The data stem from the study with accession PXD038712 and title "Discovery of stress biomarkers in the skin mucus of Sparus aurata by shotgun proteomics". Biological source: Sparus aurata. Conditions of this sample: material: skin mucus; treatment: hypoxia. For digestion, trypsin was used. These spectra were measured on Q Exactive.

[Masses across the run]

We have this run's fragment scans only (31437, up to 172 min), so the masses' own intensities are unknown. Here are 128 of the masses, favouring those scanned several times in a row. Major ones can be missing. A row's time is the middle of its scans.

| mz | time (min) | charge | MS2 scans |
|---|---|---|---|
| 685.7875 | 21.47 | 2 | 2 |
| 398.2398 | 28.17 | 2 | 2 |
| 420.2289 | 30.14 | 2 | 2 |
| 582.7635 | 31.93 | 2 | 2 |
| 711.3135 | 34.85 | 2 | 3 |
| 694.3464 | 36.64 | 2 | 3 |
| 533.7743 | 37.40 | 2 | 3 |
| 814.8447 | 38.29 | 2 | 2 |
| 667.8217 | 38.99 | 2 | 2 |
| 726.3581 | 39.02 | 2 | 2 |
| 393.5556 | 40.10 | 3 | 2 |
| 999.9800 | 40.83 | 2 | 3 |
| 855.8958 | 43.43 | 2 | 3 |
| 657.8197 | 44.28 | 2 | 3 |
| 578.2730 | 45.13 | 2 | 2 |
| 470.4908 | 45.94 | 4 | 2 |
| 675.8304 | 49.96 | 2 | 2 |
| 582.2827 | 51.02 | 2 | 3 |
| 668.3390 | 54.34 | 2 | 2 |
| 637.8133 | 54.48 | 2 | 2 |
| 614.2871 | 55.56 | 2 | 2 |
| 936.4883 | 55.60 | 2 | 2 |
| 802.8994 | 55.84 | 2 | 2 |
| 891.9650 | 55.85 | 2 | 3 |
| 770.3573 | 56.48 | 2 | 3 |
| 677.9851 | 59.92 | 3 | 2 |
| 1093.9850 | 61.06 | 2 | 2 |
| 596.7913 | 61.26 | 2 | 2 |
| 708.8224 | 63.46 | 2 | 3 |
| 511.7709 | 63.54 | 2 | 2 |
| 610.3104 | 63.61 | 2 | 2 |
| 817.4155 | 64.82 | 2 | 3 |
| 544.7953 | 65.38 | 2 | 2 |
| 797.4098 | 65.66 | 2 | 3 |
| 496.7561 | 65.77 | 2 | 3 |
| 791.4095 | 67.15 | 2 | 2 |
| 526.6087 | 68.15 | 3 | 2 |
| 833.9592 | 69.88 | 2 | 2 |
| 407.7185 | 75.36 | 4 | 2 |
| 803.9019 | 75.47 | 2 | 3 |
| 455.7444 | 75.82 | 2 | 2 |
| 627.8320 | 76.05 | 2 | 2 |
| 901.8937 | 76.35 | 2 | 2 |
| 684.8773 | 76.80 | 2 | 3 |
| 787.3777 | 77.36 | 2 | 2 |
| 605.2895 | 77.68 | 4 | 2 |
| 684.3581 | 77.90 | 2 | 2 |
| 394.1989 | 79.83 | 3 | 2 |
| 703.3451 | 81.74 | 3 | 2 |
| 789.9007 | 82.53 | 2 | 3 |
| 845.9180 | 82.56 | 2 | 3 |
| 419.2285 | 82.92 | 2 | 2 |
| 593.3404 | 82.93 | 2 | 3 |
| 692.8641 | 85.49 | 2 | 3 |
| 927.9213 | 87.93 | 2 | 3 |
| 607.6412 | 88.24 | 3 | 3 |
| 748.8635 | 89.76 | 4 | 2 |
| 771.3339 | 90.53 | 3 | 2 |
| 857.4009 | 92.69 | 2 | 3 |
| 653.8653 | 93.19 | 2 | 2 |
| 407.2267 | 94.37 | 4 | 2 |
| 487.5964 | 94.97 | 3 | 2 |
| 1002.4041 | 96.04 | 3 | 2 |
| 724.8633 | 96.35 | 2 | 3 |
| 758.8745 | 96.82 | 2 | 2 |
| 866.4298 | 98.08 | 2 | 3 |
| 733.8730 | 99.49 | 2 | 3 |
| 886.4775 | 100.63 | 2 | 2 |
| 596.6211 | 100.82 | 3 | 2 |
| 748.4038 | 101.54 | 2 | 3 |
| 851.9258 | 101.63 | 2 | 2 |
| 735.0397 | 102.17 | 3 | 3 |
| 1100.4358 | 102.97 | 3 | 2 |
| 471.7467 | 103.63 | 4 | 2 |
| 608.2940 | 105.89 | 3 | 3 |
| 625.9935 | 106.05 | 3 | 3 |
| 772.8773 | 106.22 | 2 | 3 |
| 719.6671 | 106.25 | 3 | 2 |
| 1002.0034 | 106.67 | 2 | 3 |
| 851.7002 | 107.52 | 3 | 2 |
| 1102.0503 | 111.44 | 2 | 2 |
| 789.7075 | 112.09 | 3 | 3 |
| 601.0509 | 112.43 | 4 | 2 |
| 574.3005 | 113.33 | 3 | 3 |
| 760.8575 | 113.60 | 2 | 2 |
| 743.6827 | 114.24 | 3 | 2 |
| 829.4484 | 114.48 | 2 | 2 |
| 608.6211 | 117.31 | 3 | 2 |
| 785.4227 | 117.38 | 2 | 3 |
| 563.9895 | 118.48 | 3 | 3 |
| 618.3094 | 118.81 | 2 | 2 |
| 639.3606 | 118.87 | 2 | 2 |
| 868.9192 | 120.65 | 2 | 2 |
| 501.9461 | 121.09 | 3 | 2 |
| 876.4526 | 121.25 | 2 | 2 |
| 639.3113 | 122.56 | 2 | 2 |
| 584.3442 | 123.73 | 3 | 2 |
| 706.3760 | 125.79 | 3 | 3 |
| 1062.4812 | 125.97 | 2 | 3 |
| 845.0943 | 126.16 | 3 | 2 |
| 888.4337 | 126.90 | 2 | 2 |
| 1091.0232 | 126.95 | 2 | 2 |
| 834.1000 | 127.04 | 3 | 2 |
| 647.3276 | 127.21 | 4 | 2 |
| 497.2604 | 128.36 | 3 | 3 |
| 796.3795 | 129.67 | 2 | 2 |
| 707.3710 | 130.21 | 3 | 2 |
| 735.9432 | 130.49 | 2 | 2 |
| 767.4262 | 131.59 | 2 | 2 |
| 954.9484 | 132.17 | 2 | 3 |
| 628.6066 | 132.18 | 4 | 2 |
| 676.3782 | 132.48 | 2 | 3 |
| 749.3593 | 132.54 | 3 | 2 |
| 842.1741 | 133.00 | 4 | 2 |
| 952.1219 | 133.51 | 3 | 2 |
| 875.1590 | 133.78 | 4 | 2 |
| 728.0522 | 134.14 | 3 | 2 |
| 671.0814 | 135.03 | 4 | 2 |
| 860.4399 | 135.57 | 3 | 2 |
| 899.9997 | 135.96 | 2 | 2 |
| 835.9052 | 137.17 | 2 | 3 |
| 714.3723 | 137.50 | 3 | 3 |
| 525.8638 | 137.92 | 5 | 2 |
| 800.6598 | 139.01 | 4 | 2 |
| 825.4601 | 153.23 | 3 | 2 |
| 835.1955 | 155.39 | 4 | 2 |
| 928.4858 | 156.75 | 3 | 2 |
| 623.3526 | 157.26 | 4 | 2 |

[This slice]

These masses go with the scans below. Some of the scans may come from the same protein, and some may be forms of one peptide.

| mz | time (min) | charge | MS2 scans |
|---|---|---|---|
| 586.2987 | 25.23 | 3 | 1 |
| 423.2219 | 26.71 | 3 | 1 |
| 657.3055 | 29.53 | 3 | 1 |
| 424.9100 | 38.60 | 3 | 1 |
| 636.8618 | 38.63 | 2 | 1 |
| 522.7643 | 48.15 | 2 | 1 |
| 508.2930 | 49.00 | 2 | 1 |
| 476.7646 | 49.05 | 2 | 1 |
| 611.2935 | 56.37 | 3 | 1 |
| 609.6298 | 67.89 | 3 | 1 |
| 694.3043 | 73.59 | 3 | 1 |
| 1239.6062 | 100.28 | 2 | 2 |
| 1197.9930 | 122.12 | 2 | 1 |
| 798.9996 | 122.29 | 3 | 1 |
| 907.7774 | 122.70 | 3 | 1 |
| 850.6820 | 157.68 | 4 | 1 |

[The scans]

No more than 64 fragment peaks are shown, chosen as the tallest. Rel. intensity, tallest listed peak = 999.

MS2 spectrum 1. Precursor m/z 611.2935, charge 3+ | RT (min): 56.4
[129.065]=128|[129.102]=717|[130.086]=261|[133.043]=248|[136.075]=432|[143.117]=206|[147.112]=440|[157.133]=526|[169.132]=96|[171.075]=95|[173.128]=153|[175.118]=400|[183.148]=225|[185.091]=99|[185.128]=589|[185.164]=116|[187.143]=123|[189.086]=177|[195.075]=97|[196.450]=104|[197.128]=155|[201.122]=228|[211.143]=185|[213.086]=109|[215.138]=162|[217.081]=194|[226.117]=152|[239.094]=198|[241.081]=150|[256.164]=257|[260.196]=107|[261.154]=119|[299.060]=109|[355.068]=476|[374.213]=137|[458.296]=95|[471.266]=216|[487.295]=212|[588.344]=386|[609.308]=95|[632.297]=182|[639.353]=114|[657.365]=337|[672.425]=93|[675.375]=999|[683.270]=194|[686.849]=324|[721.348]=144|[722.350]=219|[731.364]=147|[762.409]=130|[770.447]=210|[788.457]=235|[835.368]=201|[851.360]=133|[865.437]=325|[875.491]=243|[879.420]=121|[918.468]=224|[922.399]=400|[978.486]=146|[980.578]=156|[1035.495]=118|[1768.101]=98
Potential peptides: {"QHDLSESC(cam)SLSTLQAR": "fairly confident, 90%"}
Explained peaks: Imm-C(cam) at 133.04, y1+ at 175.12, y3+ at 374.21, y4+ at 487.30, y5+ at 588.34, y6-H2O+ at 657.37, y6+ at 675.38, y7-H2O+ at 770.45, y7+ at 788.46, y8+ at 875.49

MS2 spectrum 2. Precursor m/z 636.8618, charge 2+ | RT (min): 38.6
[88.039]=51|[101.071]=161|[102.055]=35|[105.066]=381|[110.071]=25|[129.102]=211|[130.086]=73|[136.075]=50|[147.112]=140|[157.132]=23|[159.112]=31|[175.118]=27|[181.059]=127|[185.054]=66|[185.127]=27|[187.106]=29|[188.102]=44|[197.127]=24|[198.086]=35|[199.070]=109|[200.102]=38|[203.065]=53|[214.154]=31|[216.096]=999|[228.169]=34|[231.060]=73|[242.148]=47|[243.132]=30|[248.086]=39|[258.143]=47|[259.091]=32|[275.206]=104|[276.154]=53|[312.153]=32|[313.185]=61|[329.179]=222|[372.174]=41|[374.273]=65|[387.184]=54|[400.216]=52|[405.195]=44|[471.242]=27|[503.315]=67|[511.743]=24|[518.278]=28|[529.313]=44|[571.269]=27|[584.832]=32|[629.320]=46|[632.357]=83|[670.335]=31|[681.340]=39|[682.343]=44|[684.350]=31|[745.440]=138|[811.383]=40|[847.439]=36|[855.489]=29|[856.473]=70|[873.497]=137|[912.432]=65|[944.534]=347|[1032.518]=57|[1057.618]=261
Potential peptides: {"SQLAQLEEVKK": "confident, 99%"}
Explained peaks: Imm-Q at 101.07, Imm-E at 102.06, y1-H2O+ at 129.10, y1-NH3+ at 130.09, y1+ at 147.11, int LA-CO at 157.13, int LA at 185.13, a2+ at 188.10, b2-H2O+ at 198.09, b2-NH3+ at 199.07, int AQ at 200.10, int QL-CO at 214.15, b2+ at 216.10, int VK at 228.17, int QL at 242.15, int LE at 243.13, int EE at 259.09, y2+ at 275.21, b3-NH3+ at 312.15, int QLA at 313.19, b3+ at 329.18, int LEE at 372.17, y3+ at 374.27, b4+ at 400.22, int LEEV at 471.24, y4+ at 503.32, y9++ at 529.31, y10-NH3++ at 584.83, y5+ at 632.36, y6+ at 745.44, y7-H2O+ at 855.49, y7-NH3+ at 856.47, y7+ at 873.50, y8+ at 944.53, y9+ at 1057.62

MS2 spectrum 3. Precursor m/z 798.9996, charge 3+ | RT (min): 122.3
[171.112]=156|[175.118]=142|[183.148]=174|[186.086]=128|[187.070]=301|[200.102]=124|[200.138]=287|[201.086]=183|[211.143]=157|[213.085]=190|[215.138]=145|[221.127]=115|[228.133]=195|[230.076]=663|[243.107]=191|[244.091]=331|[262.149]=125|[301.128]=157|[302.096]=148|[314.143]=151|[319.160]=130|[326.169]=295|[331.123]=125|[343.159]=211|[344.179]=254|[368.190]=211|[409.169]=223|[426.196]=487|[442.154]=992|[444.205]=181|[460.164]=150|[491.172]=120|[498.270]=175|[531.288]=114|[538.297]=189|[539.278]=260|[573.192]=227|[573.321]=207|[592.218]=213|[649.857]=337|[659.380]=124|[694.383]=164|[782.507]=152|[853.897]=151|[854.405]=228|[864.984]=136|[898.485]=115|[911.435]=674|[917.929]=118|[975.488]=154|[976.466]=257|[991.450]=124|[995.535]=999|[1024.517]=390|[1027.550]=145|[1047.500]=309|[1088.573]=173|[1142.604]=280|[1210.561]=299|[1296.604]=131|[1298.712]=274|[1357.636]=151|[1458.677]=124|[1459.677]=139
Potential peptides: {"DNLTLWTSENQADEGETGDGEN": "tentative, 60%", "anything else": "tentative, 40%"}
Explained peaks: b2+ at 230.08, y2-H2O+ at 244.09, y3-NH3+ at 302.10, b3+ at 343.16, b4-H2O+ at 426.20, b4+ at 444.21, y5+ at 491.17, b5-H2O+ at 539.28, y6+ at 592.22
Looks chimeric with: AGANVM(ox)QTFTFYASDDKLENR/3 at m/z 798.70, with y1+ at 175.12, b3+ at 200.10, b4+ at 314.14, y4+ at 531.29, y5+ at 659.38, y8+ at 976.47, y9+ at 1047.50, y10+ at 1210.56, y11+ at 1357.64, y12+ at 1458.68

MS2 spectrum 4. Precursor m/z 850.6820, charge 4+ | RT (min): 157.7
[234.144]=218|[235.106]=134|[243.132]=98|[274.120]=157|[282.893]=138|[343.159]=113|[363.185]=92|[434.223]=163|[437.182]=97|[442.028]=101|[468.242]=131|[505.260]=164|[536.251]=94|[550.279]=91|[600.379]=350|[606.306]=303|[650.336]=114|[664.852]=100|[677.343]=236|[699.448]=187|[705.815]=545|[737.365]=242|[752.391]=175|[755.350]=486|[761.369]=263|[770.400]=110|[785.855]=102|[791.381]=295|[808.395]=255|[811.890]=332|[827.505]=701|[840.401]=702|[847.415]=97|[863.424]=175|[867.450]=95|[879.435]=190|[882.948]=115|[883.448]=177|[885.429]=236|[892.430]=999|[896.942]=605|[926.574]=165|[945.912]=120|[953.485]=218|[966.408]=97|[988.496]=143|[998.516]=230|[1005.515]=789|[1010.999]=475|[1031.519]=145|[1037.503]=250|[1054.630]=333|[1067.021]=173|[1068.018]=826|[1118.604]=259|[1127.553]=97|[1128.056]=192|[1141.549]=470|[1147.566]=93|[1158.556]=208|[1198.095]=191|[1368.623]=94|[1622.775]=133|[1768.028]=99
Potential peptides: {"IERELEDIC(cam)HDVLGLLDNFLITNATAAESK": "confident, 99%"}
Explained peaks: y2+ at 234.14, b2+ at 243.13, int IC(cam) at 274.12, int LDN at 343.16, y3+ at 363.19, y4+ at 434.22, y5+ at 505.26, y6+ at 606.31, y7+ at 677.34, b11++ at 705.82, b6-H2O+ at 752.39, b12++ at 755.35, b19+++ at 761.37, b6+ at 770.40, y8+ at 791.38, b13++ at 811.89, b14++ at 840.40, b7+ at 885.43, y9+ at 892.43, b15++ at 896.94, b16++ at 953.49, y10-NH3+ at 988.50, b8+ at 998.52, y10+ at 1005.52, b17++ at 1011.00, b18++ at 1068.02, y11+ at 1118.60, b19++ at 1141.55, b20++ at 1198.10, b13+ at 1622.78

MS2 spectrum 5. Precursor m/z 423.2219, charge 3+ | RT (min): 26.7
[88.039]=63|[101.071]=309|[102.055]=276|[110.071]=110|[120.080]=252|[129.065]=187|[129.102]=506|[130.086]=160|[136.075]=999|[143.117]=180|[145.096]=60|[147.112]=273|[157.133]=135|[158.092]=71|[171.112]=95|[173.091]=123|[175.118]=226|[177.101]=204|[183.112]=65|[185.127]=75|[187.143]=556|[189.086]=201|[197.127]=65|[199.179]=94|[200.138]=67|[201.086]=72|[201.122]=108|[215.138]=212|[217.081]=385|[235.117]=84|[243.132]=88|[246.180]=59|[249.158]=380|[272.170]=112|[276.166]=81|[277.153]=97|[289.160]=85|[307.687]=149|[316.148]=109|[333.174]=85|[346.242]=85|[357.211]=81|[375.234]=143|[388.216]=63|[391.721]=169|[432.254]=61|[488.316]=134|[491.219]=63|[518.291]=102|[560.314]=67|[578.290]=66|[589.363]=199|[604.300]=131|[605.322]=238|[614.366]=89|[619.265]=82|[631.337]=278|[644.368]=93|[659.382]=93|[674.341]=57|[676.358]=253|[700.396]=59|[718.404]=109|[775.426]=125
Potential peptides: {"YLSEVASGDAKK": "confident, 99%"}
Explained peaks: Imm-D at 88.04, Imm-E at 102.06, y1-H2O+ at 129.10, y1-NH3+ at 130.09, Imm-Y at 136.08, y1+ at 147.11, a2+ at 249.16, b2+ at 277.15, int SEV at 316.15, y3+ at 346.24, y8++ at 388.22, y5+ at 518.29, y6+ at 605.32, y7+ at 676.36, y8+ at 775.43

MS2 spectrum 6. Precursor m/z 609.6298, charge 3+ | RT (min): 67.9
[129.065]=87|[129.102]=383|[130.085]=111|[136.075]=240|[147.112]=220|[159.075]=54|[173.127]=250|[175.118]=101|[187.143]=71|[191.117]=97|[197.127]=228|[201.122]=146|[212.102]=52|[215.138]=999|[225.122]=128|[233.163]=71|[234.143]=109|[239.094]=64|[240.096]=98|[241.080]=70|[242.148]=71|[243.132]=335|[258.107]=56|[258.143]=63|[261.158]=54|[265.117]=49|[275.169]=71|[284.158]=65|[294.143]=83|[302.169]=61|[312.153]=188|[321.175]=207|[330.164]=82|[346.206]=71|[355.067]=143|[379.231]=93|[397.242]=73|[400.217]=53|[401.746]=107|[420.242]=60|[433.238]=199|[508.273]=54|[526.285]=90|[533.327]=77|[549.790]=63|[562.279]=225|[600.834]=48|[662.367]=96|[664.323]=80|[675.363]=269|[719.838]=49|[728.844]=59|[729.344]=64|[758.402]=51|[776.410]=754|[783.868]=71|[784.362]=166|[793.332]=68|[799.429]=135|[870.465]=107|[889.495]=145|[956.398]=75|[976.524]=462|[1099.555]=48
Potential peptides: {"LEQENDDLAHELVSSK": "confident, 99%"}
Explained peaks: y1-H2O+ at 129.10, y1-NH3+ at 130.09, y1+ at 147.11, a2+ at 215.14, b2-H2O+ at 225.12, y2+ at 234.14, b2+ at 243.13, y3+ at 321.18, y7++ at 400.22, y4+ at 420.24, y5+ at 533.33, y10++ at 549.79, y6+ at 662.37, y12++ at 664.32, y13-H2O++ at 719.84, y13++ at 728.84, y13++ isotope at 729.34, y14-H2O++ at 783.87, y14-NH3++ at 784.36, y7+ at 799.43, y8+ at 870.47
Looks chimeric with: ELSITLESAQK/2 at m/z 609.83, with y2+ at 275.17, b3+ at 330.16, y3+ at 346.21, y4+ at 433.24, y5+ at 562.28, y6+ at 675.36, y7+ at 776.41, y8+ at 889.50, y9+ at 976.52

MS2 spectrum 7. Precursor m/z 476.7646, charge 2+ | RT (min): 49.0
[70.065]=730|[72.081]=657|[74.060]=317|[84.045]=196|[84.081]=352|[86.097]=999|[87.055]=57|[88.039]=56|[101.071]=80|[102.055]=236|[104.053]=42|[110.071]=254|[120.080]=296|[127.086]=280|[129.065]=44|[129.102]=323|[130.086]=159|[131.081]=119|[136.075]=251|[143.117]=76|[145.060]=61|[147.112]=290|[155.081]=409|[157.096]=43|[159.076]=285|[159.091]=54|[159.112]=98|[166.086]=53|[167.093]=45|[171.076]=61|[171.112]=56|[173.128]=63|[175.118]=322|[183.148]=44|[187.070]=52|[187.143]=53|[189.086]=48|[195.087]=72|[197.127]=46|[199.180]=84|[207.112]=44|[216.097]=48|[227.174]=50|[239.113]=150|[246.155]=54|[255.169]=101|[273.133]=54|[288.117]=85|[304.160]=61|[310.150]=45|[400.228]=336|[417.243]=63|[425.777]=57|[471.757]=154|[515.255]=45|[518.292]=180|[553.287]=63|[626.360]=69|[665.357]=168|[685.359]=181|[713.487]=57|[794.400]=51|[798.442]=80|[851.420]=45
Potential peptides: {"GPLGIDPQR": "confident, 99%"}
Explained peaks: Imm-P at 70.07, Imm-Q-NH3 at 84.05, Imm-L/I at 86.10, Imm-D at 88.04, Imm-Q at 101.07, a2+ at 127.09, b2+ at 155.08, y1+ at 175.12, y3+ at 400.23, y4+ at 515.26, y6+ at 685.36, y7+ at 798.44

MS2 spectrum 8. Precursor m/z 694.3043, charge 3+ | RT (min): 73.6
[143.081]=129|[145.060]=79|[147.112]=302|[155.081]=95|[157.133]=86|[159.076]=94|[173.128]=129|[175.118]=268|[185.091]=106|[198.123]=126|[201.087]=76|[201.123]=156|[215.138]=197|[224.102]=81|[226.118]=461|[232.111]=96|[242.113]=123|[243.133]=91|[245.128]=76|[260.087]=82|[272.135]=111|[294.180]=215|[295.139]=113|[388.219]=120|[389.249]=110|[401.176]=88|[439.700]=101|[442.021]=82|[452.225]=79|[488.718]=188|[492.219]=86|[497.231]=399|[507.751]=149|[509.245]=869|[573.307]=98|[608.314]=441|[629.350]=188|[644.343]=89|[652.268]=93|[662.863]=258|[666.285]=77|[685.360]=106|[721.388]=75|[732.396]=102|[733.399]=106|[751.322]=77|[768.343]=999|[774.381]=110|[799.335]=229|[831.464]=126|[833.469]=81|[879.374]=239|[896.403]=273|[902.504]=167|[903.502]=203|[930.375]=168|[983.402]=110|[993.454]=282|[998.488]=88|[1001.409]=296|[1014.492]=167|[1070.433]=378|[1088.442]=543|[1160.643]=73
Potential peptides: {"SGDTGPHFMASPQC(cam)VGYNR": "confident, 99%"}
Explained peaks: b2+ at 145.06, int GP at 155.08, int TG at 159.08, y1+ at 175.12, int SP at 185.09, int PQ-CO at 198.12, int PQ at 226.12, b3+ at 260.09, y2-NH3+ at 272.14, y3+ at 452.23, y8-NH3++ at 488.72, y4-NH3+ at 492.22, y8++ at 497.23, y4+ at 509.25, y5+ at 608.31, b7+ at 652.27, y6-NH3+ at 751.32, y6+ at 768.34, b8+ at 799.34, y7-NH3+ at 879.37, y7+ at 896.40, b9+ at 930.38, b10-H2O+ at 983.40, y8+ at 993.45, b10+ at 1001.41, b11-H2O+ at 1070.43, b11+ at 1088.44

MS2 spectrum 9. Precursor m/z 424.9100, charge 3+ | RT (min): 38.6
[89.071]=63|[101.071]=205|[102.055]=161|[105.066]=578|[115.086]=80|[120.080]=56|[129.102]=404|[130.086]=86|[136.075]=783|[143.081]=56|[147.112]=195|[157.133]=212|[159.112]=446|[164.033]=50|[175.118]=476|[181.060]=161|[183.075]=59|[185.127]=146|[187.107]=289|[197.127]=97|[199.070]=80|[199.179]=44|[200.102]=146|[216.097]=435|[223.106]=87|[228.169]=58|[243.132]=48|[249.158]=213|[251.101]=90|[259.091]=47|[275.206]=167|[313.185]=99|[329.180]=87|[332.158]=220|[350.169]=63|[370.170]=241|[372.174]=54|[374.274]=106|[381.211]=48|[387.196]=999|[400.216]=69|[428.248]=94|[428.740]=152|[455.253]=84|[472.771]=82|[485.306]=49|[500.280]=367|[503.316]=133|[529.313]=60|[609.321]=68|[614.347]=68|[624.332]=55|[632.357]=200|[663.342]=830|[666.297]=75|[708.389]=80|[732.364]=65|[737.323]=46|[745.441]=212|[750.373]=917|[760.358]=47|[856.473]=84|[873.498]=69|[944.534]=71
The same neutral mass as scan 2, in a different charge state and at about the same time. Recurring here: that scan's y2+, y3+, y4+, y5+, y6+, y7+, y8+ and y9++.
Potential peptides: {"SQLAQLEEVKK": "confident, 99%"}
Explained peaks: Imm-Q at 101.07, Imm-E at 102.06, y1-H2O+ at 129.10, y1-NH3+ at 130.09, y1+ at 147.11, b2-NH3+ at 199.07, b2+ at 216.10, y2+ at 275.21, int QLA at 313.19, b3+ at 329.18, int LEE at 372.17, y3+ at 374.27, b4+ at 400.22, y7-H2O++ at 428.25, y7-NH3++ at 428.74, y8++ at 472.77, y4-H2O+ at 485.31, y4+ at 503.32, y9++ at 529.31, y5-H2O+ at 614.35, b6-NH3+ at 624.33, y5+ at 632.36, y6+ at 745.44, y7-NH3+ at 856.47, y7+ at 873.50, y8+ at 944.53
Looks chimeric with: VSYIPDR/2 at m/z 425.23, with y1+ at 175.12, b2+ at 187.11, b3+ at 350.17, y3+ at 387.20, y4+ at 500.28, y5+ at 663.34, y6+ at 750.37

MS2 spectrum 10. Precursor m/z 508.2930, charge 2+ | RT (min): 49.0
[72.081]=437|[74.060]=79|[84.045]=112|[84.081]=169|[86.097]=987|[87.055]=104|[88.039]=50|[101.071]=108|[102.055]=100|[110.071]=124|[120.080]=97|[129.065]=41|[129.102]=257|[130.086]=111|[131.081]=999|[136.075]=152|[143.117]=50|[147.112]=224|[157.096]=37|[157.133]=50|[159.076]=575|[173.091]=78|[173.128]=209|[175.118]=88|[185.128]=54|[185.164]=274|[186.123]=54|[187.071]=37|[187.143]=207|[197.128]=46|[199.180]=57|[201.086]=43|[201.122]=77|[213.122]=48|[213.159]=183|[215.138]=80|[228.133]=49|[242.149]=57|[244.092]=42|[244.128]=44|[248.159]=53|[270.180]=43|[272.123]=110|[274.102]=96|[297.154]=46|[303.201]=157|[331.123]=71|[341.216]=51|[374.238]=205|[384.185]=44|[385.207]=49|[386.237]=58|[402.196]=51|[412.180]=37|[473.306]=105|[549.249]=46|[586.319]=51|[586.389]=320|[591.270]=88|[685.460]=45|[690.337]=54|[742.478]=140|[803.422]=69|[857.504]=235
Potential peptides: {"SADGVLVAGVK": "confident, 99%"}
Explained peaks: Imm-V at 72.08, Imm-K-NH3 at 84.08, Imm-L/I at 86.10, Imm-D at 88.04, int AG-CO at 101.07, int AG at 129.07, y1-H2O+ at 129.10, y1-NH3+ at 130.09, a2+ at 131.08, y1+ at 147.11, int GV at 157.10, b2+ at 159.08, int VL-CO at 185.16, int AD at 187.07, int VL at 213.16, int VAG at 228.13, int ADG at 244.09, int GVL at 270.18, int DGV at 272.12, b3+ at 274.10, y3+ at 303.20, b4+ at 331.12, int LVAG at 341.22, y4+ at 374.24, int DGVL at 385.21, b5-H2O+ at 412.18, y5+ at 473.31, y6+ at 586.39, y7+ at 685.46, y8+ at 742.48, y9+ at 857.50

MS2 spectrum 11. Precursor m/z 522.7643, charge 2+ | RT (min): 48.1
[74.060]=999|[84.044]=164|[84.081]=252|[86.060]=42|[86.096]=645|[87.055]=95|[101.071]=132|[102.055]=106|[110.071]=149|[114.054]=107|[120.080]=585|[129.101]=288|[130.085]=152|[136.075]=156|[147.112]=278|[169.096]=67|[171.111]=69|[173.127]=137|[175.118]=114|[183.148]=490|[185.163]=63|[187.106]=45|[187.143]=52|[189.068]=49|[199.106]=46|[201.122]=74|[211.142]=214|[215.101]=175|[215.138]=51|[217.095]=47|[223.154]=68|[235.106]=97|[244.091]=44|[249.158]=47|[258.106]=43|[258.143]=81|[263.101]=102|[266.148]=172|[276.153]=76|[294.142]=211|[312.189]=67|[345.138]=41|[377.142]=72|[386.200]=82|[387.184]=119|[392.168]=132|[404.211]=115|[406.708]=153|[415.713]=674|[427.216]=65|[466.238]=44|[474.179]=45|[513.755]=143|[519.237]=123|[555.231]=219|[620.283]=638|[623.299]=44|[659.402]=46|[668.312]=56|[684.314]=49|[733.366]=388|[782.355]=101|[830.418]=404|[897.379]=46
Potential peptides: {"(ac)-ATPLTDQEK": "confident, 99%"}
Explained peaks: Imm-T at 74.06, Imm-E-H2O at 84.04, Imm-K-NH3 at 84.08, a1+ at 86.06, Imm-L/I at 86.10, Imm-Q at 101.07, Imm-E at 102.06, b1+ at 114.05, y1-H2O+ at 129.10, y1-NH3+ at 130.09, y1+ at 147.11, int TP-CO at 171.11, int PL-CO at 183.15, a2+ at 187.11, int LT-CO at 187.14, int TP at 199.11, int PL at 211.14, b2+ at 215.10, int LT at 215.14, int DQ at 244.09, int QE at 258.11, y2-H2O+ at 258.14, y2+ at 276.15, b3-H2O+ at 294.14, int TPL at 312.19, int TDQ at 345.14, y3-H2O+ at 386.20, y3-NH3+ at 387.18, y3+ at 404.21, y7-H2O++ at 406.71, y7++ at 415.71, int PLTD at 427.22, y8++ at 466.24, int TDQE at 474.18, parent-H2O++ at 513.76, y4+ at 519.24, y5+ at 620.28, b6-H2O+ at 623.30, int PLTDQE at 684.31, y6+ at 733.37, y7+ at 830.42

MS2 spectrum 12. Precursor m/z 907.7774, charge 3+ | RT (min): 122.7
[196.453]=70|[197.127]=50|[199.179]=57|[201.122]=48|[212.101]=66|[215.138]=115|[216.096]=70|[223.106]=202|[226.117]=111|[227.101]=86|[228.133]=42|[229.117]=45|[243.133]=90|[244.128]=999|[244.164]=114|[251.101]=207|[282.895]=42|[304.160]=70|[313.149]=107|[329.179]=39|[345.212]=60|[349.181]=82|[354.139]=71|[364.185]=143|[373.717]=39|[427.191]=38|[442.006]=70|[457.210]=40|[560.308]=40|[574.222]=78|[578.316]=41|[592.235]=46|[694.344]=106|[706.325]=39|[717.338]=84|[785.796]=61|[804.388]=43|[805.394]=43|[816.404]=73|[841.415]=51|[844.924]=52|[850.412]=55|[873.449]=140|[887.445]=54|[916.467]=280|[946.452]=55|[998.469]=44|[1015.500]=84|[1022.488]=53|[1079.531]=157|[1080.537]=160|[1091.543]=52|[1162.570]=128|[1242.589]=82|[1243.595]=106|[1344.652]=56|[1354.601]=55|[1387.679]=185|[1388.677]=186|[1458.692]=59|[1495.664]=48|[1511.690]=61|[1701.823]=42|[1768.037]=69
Potential peptides: {"SYIITGSWNPNTPQFQAVNEETPK": "confident, 99%"}
Explained peaks: a2+ at 223.11, y4-NH3++ at 229.12, y2+ at 244.16, b2+ at 251.10, int PNT at 313.15, y3+ at 345.21, b3+ at 364.19, int NPNT at 427.19, b5-H2O+ at 560.31, b5+ at 578.32, y12++ at 694.34, y6+ at 717.34, y7+ at 816.40, y15-H2O++ at 841.42, y15++ at 850.41, y8+ at 887.45, y9-NH3+ at 998.47, y9+ at 1015.50, b9+ at 1022.49, y10+ at 1162.57, y12+ at 1387.68, y12+ isotope at 1388.68
Looks chimeric with: ELLNTYYPIEIDSSR/2 at m/z 906.95, with b2+ at 243.13, y3+ at 349.18, y8+ at 916.47, y9+ at 1079.53, y10+ at 1242.59

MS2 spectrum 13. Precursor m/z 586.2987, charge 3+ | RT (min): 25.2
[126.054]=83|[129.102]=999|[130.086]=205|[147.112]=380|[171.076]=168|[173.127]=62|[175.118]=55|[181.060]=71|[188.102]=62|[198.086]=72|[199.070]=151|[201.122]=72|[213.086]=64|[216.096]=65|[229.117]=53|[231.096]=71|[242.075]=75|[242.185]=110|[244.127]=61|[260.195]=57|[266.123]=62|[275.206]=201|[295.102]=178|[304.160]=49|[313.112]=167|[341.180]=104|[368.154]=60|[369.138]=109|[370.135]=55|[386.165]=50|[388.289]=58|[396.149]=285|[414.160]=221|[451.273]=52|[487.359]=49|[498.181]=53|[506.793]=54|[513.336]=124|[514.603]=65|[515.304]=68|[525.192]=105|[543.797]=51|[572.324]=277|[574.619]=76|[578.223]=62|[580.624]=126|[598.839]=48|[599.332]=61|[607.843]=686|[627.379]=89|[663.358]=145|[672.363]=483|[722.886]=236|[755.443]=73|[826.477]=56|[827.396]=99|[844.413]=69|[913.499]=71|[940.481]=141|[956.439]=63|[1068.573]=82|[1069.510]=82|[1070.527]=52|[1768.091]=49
Potential peptides: {"(pyro)-QSNTEANQREEVLKK": "confident, 99%"}
Explained peaks: y1-H2O+ at 129.10, y1-NH3+ at 130.09, y1+ at 147.11, a2+ at 171.08, b2-H2O+ at 181.06, int NT-CO at 188.10, int NT-H2O at 198.09, b2+ at 199.07, int EV-CO at 201.12, int TE-H2O at 213.09, int NT at 216.10, int EV at 229.12, int TE at 231.10, int LK at 242.19, y2+ at 275.21, b3-H2O+ at 295.10, b3+ at 313.11, a4+ at 386.17, y3+ at 388.29, b4-H2O+ at 396.15, b4+ at 414.16, y7++ at 451.27, y4+ at 487.36, y8-NH3++ at 506.79, y8++ at 515.30, b5-H2O+ at 525.19, y9++ at 572.32, parent-NH3+++ at 580.62, y10-H2O++ at 598.84, y10-NH3++ at 599.33, y10++ at 607.84, y11-H2O++ at 663.36, y11++ at 672.36, y12++ at 722.89

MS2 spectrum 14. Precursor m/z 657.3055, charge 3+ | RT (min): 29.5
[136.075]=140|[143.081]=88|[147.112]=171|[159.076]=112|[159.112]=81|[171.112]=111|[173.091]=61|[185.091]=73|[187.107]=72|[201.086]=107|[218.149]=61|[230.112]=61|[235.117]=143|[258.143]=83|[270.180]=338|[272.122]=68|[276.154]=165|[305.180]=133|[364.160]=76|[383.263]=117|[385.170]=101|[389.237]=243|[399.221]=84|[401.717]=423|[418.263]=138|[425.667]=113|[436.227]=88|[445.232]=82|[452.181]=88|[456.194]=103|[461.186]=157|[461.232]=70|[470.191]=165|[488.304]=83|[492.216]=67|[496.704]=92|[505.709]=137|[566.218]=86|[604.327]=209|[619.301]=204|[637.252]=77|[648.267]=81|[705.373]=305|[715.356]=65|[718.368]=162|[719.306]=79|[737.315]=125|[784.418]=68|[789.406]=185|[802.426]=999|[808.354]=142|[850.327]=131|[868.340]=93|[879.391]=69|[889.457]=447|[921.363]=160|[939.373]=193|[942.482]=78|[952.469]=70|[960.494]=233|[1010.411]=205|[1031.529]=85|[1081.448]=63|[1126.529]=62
Potential peptides: {"SDPHEAGSSAAASPTGELSAK": "confident, 99%"}
Explained peaks: int AA at 143.08, y1+ at 147.11, int SA at 159.08, int EA-CO at 173.09, int SP at 185.09, int EA at 201.09, y2+ at 218.15, int SAA at 230.11, int PH at 235.12, a3+ at 272.12, y3+ at 305.18, int PHE at 364.16, int PTGE at 385.17, y8++ at 401.72, y4+ at 418.26, b9-H2O++ at 425.67, y9-H2O++ at 436.23, y9++ at 445.23, b10-H2O++ at 461.19, b10++ at 470.19, int PHEAG at 492.22, b11-H2O++ at 496.70, b11++ at 505.71, b5+ at 566.22, y6+ at 604.33, b6+ at 637.25, y7+ at 705.37, y8-H2O+ at 784.42, y8+ at 802.43, b9-H2O+ at 850.33, b9+ at 868.34, y9+ at 889.46, b10-H2O+ at 921.36, b10+ at 939.37, y10-H2O+ at 942.48, y10+ at 960.49, b11+ at 1010.41, y11+ at 1031.53, b12+ at 1081.45

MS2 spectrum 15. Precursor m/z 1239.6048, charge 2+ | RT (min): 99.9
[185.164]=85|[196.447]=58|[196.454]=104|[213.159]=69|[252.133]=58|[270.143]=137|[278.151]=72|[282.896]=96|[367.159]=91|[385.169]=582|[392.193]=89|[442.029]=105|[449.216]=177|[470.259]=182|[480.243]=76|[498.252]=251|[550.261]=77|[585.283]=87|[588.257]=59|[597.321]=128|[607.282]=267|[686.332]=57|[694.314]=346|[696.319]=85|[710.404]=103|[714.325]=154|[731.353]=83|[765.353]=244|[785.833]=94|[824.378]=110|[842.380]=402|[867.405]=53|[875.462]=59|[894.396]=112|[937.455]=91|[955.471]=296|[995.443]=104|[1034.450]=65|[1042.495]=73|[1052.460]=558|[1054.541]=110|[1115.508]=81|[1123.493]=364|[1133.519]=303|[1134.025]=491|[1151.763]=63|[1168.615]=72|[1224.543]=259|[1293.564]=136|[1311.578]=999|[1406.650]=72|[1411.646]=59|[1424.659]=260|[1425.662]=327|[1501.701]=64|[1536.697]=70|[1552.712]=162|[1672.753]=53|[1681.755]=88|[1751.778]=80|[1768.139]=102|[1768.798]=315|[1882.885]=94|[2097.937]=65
Potential peptides: {"VIPATDLSEQISTAGTEASGTGNMK": "confident, 99%"}
Explained peaks: a2+ at 185.16, b2+ at 213.16, int PAT-H2O at 252.13, int PAT at 270.14, y2+ at 278.15, int PATD at 385.17, y3+ at 392.19, y4+ at 449.22, int PATDL at 498.25, y5+ at 550.26, int PATDLS at 585.28, b6+ at 597.32, y6+ at 607.28, y7+ at 694.31, b7+ at 710.40, y8+ at 765.35, y9+ at 894.40, y10+ at 995.44, y11-H2O+ at 1034.45, y11+ at 1052.46, b10+ at 1054.54, y12+ at 1123.49, y23++ at 1133.52, y23++ isotope at 1134.03, y13+ at 1224.54, y14-H2O+ at 1293.56, y14+ at 1311.58, y15-H2O+ at 1406.65, y15+ at 1424.66, y15+ isotope at 1425.66, y16+ at 1552.71, y17+ at 1681.76, y18-NH3+ at 1751.78, y18+ at 1768.80, y21+ at 2097.94

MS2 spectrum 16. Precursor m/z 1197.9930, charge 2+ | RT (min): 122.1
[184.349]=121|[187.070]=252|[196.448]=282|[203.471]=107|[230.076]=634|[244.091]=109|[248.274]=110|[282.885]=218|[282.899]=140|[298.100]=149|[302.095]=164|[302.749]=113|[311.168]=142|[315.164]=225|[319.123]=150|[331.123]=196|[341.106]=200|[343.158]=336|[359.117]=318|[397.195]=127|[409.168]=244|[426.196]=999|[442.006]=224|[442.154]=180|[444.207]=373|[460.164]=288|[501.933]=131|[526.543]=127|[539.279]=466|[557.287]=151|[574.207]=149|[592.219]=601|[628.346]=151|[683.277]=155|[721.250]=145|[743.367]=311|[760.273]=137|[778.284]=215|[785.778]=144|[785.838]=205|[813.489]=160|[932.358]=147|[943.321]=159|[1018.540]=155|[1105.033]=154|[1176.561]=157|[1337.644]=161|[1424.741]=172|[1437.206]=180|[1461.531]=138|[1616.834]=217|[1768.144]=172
Potential peptides: {"DNLTLWTSENQADEGETGDGEN": "fairly confident, 90%"}
Explained peaks: int AD at 187.07, b2+ at 230.08, y2-H2O+ at 244.09, y3-NH3+ at 302.10, a3+ at 315.16, y3+ at 319.12, int SEN at 331.12, b3+ at 343.16, int GDGE at 359.12, b4-H2O+ at 426.20, b4+ at 444.21, b5-H2O+ at 539.28, b5+ at 557.29, y6-H2O+ at 574.21, y6+ at 592.22, y7+ at 721.25, b6+ at 743.37, y8-H2O+ at 760.27, y8+ at 778.28

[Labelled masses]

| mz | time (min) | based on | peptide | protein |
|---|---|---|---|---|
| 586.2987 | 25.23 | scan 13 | (pyro)-QSNTEANQREEVLKK | pdcd6ip |
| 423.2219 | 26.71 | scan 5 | YLSEVASGDAKK | YWHAB |
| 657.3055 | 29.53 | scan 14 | SDPHEAGSSAAASPTGELSAK | AHCYL2 |
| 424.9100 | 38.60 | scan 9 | SQLAQLEEVKK | pdcd6ip |
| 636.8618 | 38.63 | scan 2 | SQLAQLEEVKK | pdcd6ip |
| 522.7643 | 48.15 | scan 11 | (ac)-ATPLTDQEK | PYGL |
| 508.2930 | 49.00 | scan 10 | SADGVLVAGVK | SNX6 |
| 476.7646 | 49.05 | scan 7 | GPLGIDPQR | CDC42BPA |
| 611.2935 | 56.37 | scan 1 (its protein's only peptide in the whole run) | QHDLSESC(cam)SLSTLQAR | VPS37A (rests on one peptide) |
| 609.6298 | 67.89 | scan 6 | LEQENDDLAHELVSSK | RABGAP1 |
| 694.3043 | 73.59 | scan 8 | SGDTGPHFMASPQC(cam)VGYNR | POFUT1 |
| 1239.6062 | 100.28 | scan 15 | VIPATDLSEQISTAGTEASGTGNMK | PYGL |
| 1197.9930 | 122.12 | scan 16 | DNLTLWTSENQADEGETGDGEN | YWHAB |
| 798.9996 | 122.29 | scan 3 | DNLTLWTSENQADEGETGDGEN (uncertain) | YWHAB, if the peptide is right |
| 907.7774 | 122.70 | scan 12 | SYIITGSWNPNTPQFQAVNEETPK | RABGAP1 |
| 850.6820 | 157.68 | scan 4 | IERELEDIC(cam)HDVLGLLDNFLITNATAAESK | YWHAB |

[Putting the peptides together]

- Scans 2, 9 and 13: 2 peptides of Programmed cell death 6-interacting protein (pdcd6ip, A0A671U1Q6). These scans cover residues 553-563 and 640-654 of its 935 residues.
- Scans 4, 5 and 16: 3 peptides of Tyrosine 3-monooxygenase/tryptophan 5-monooxygenase activation protein beta (YWHAB, A0A671XKB9). These scans cover residues 86-115, 128-139 and 223-244 of its 244 residues. Scan 3 may belong here too.
- Scans 6 and 12: 2 peptides of Rab GTPase-activating protein 1 (RABGAP1, A0A671XC48). These scans cover residues 379-402 and 876-891 of its 1094 residues.
- Scans 11 and 15: 2 peptides of Alpha-1,4 glucan phosphorylase (PYGL, A0A671WEA0). These scans cover residues 2-10 and 655-679 of its 853 residues.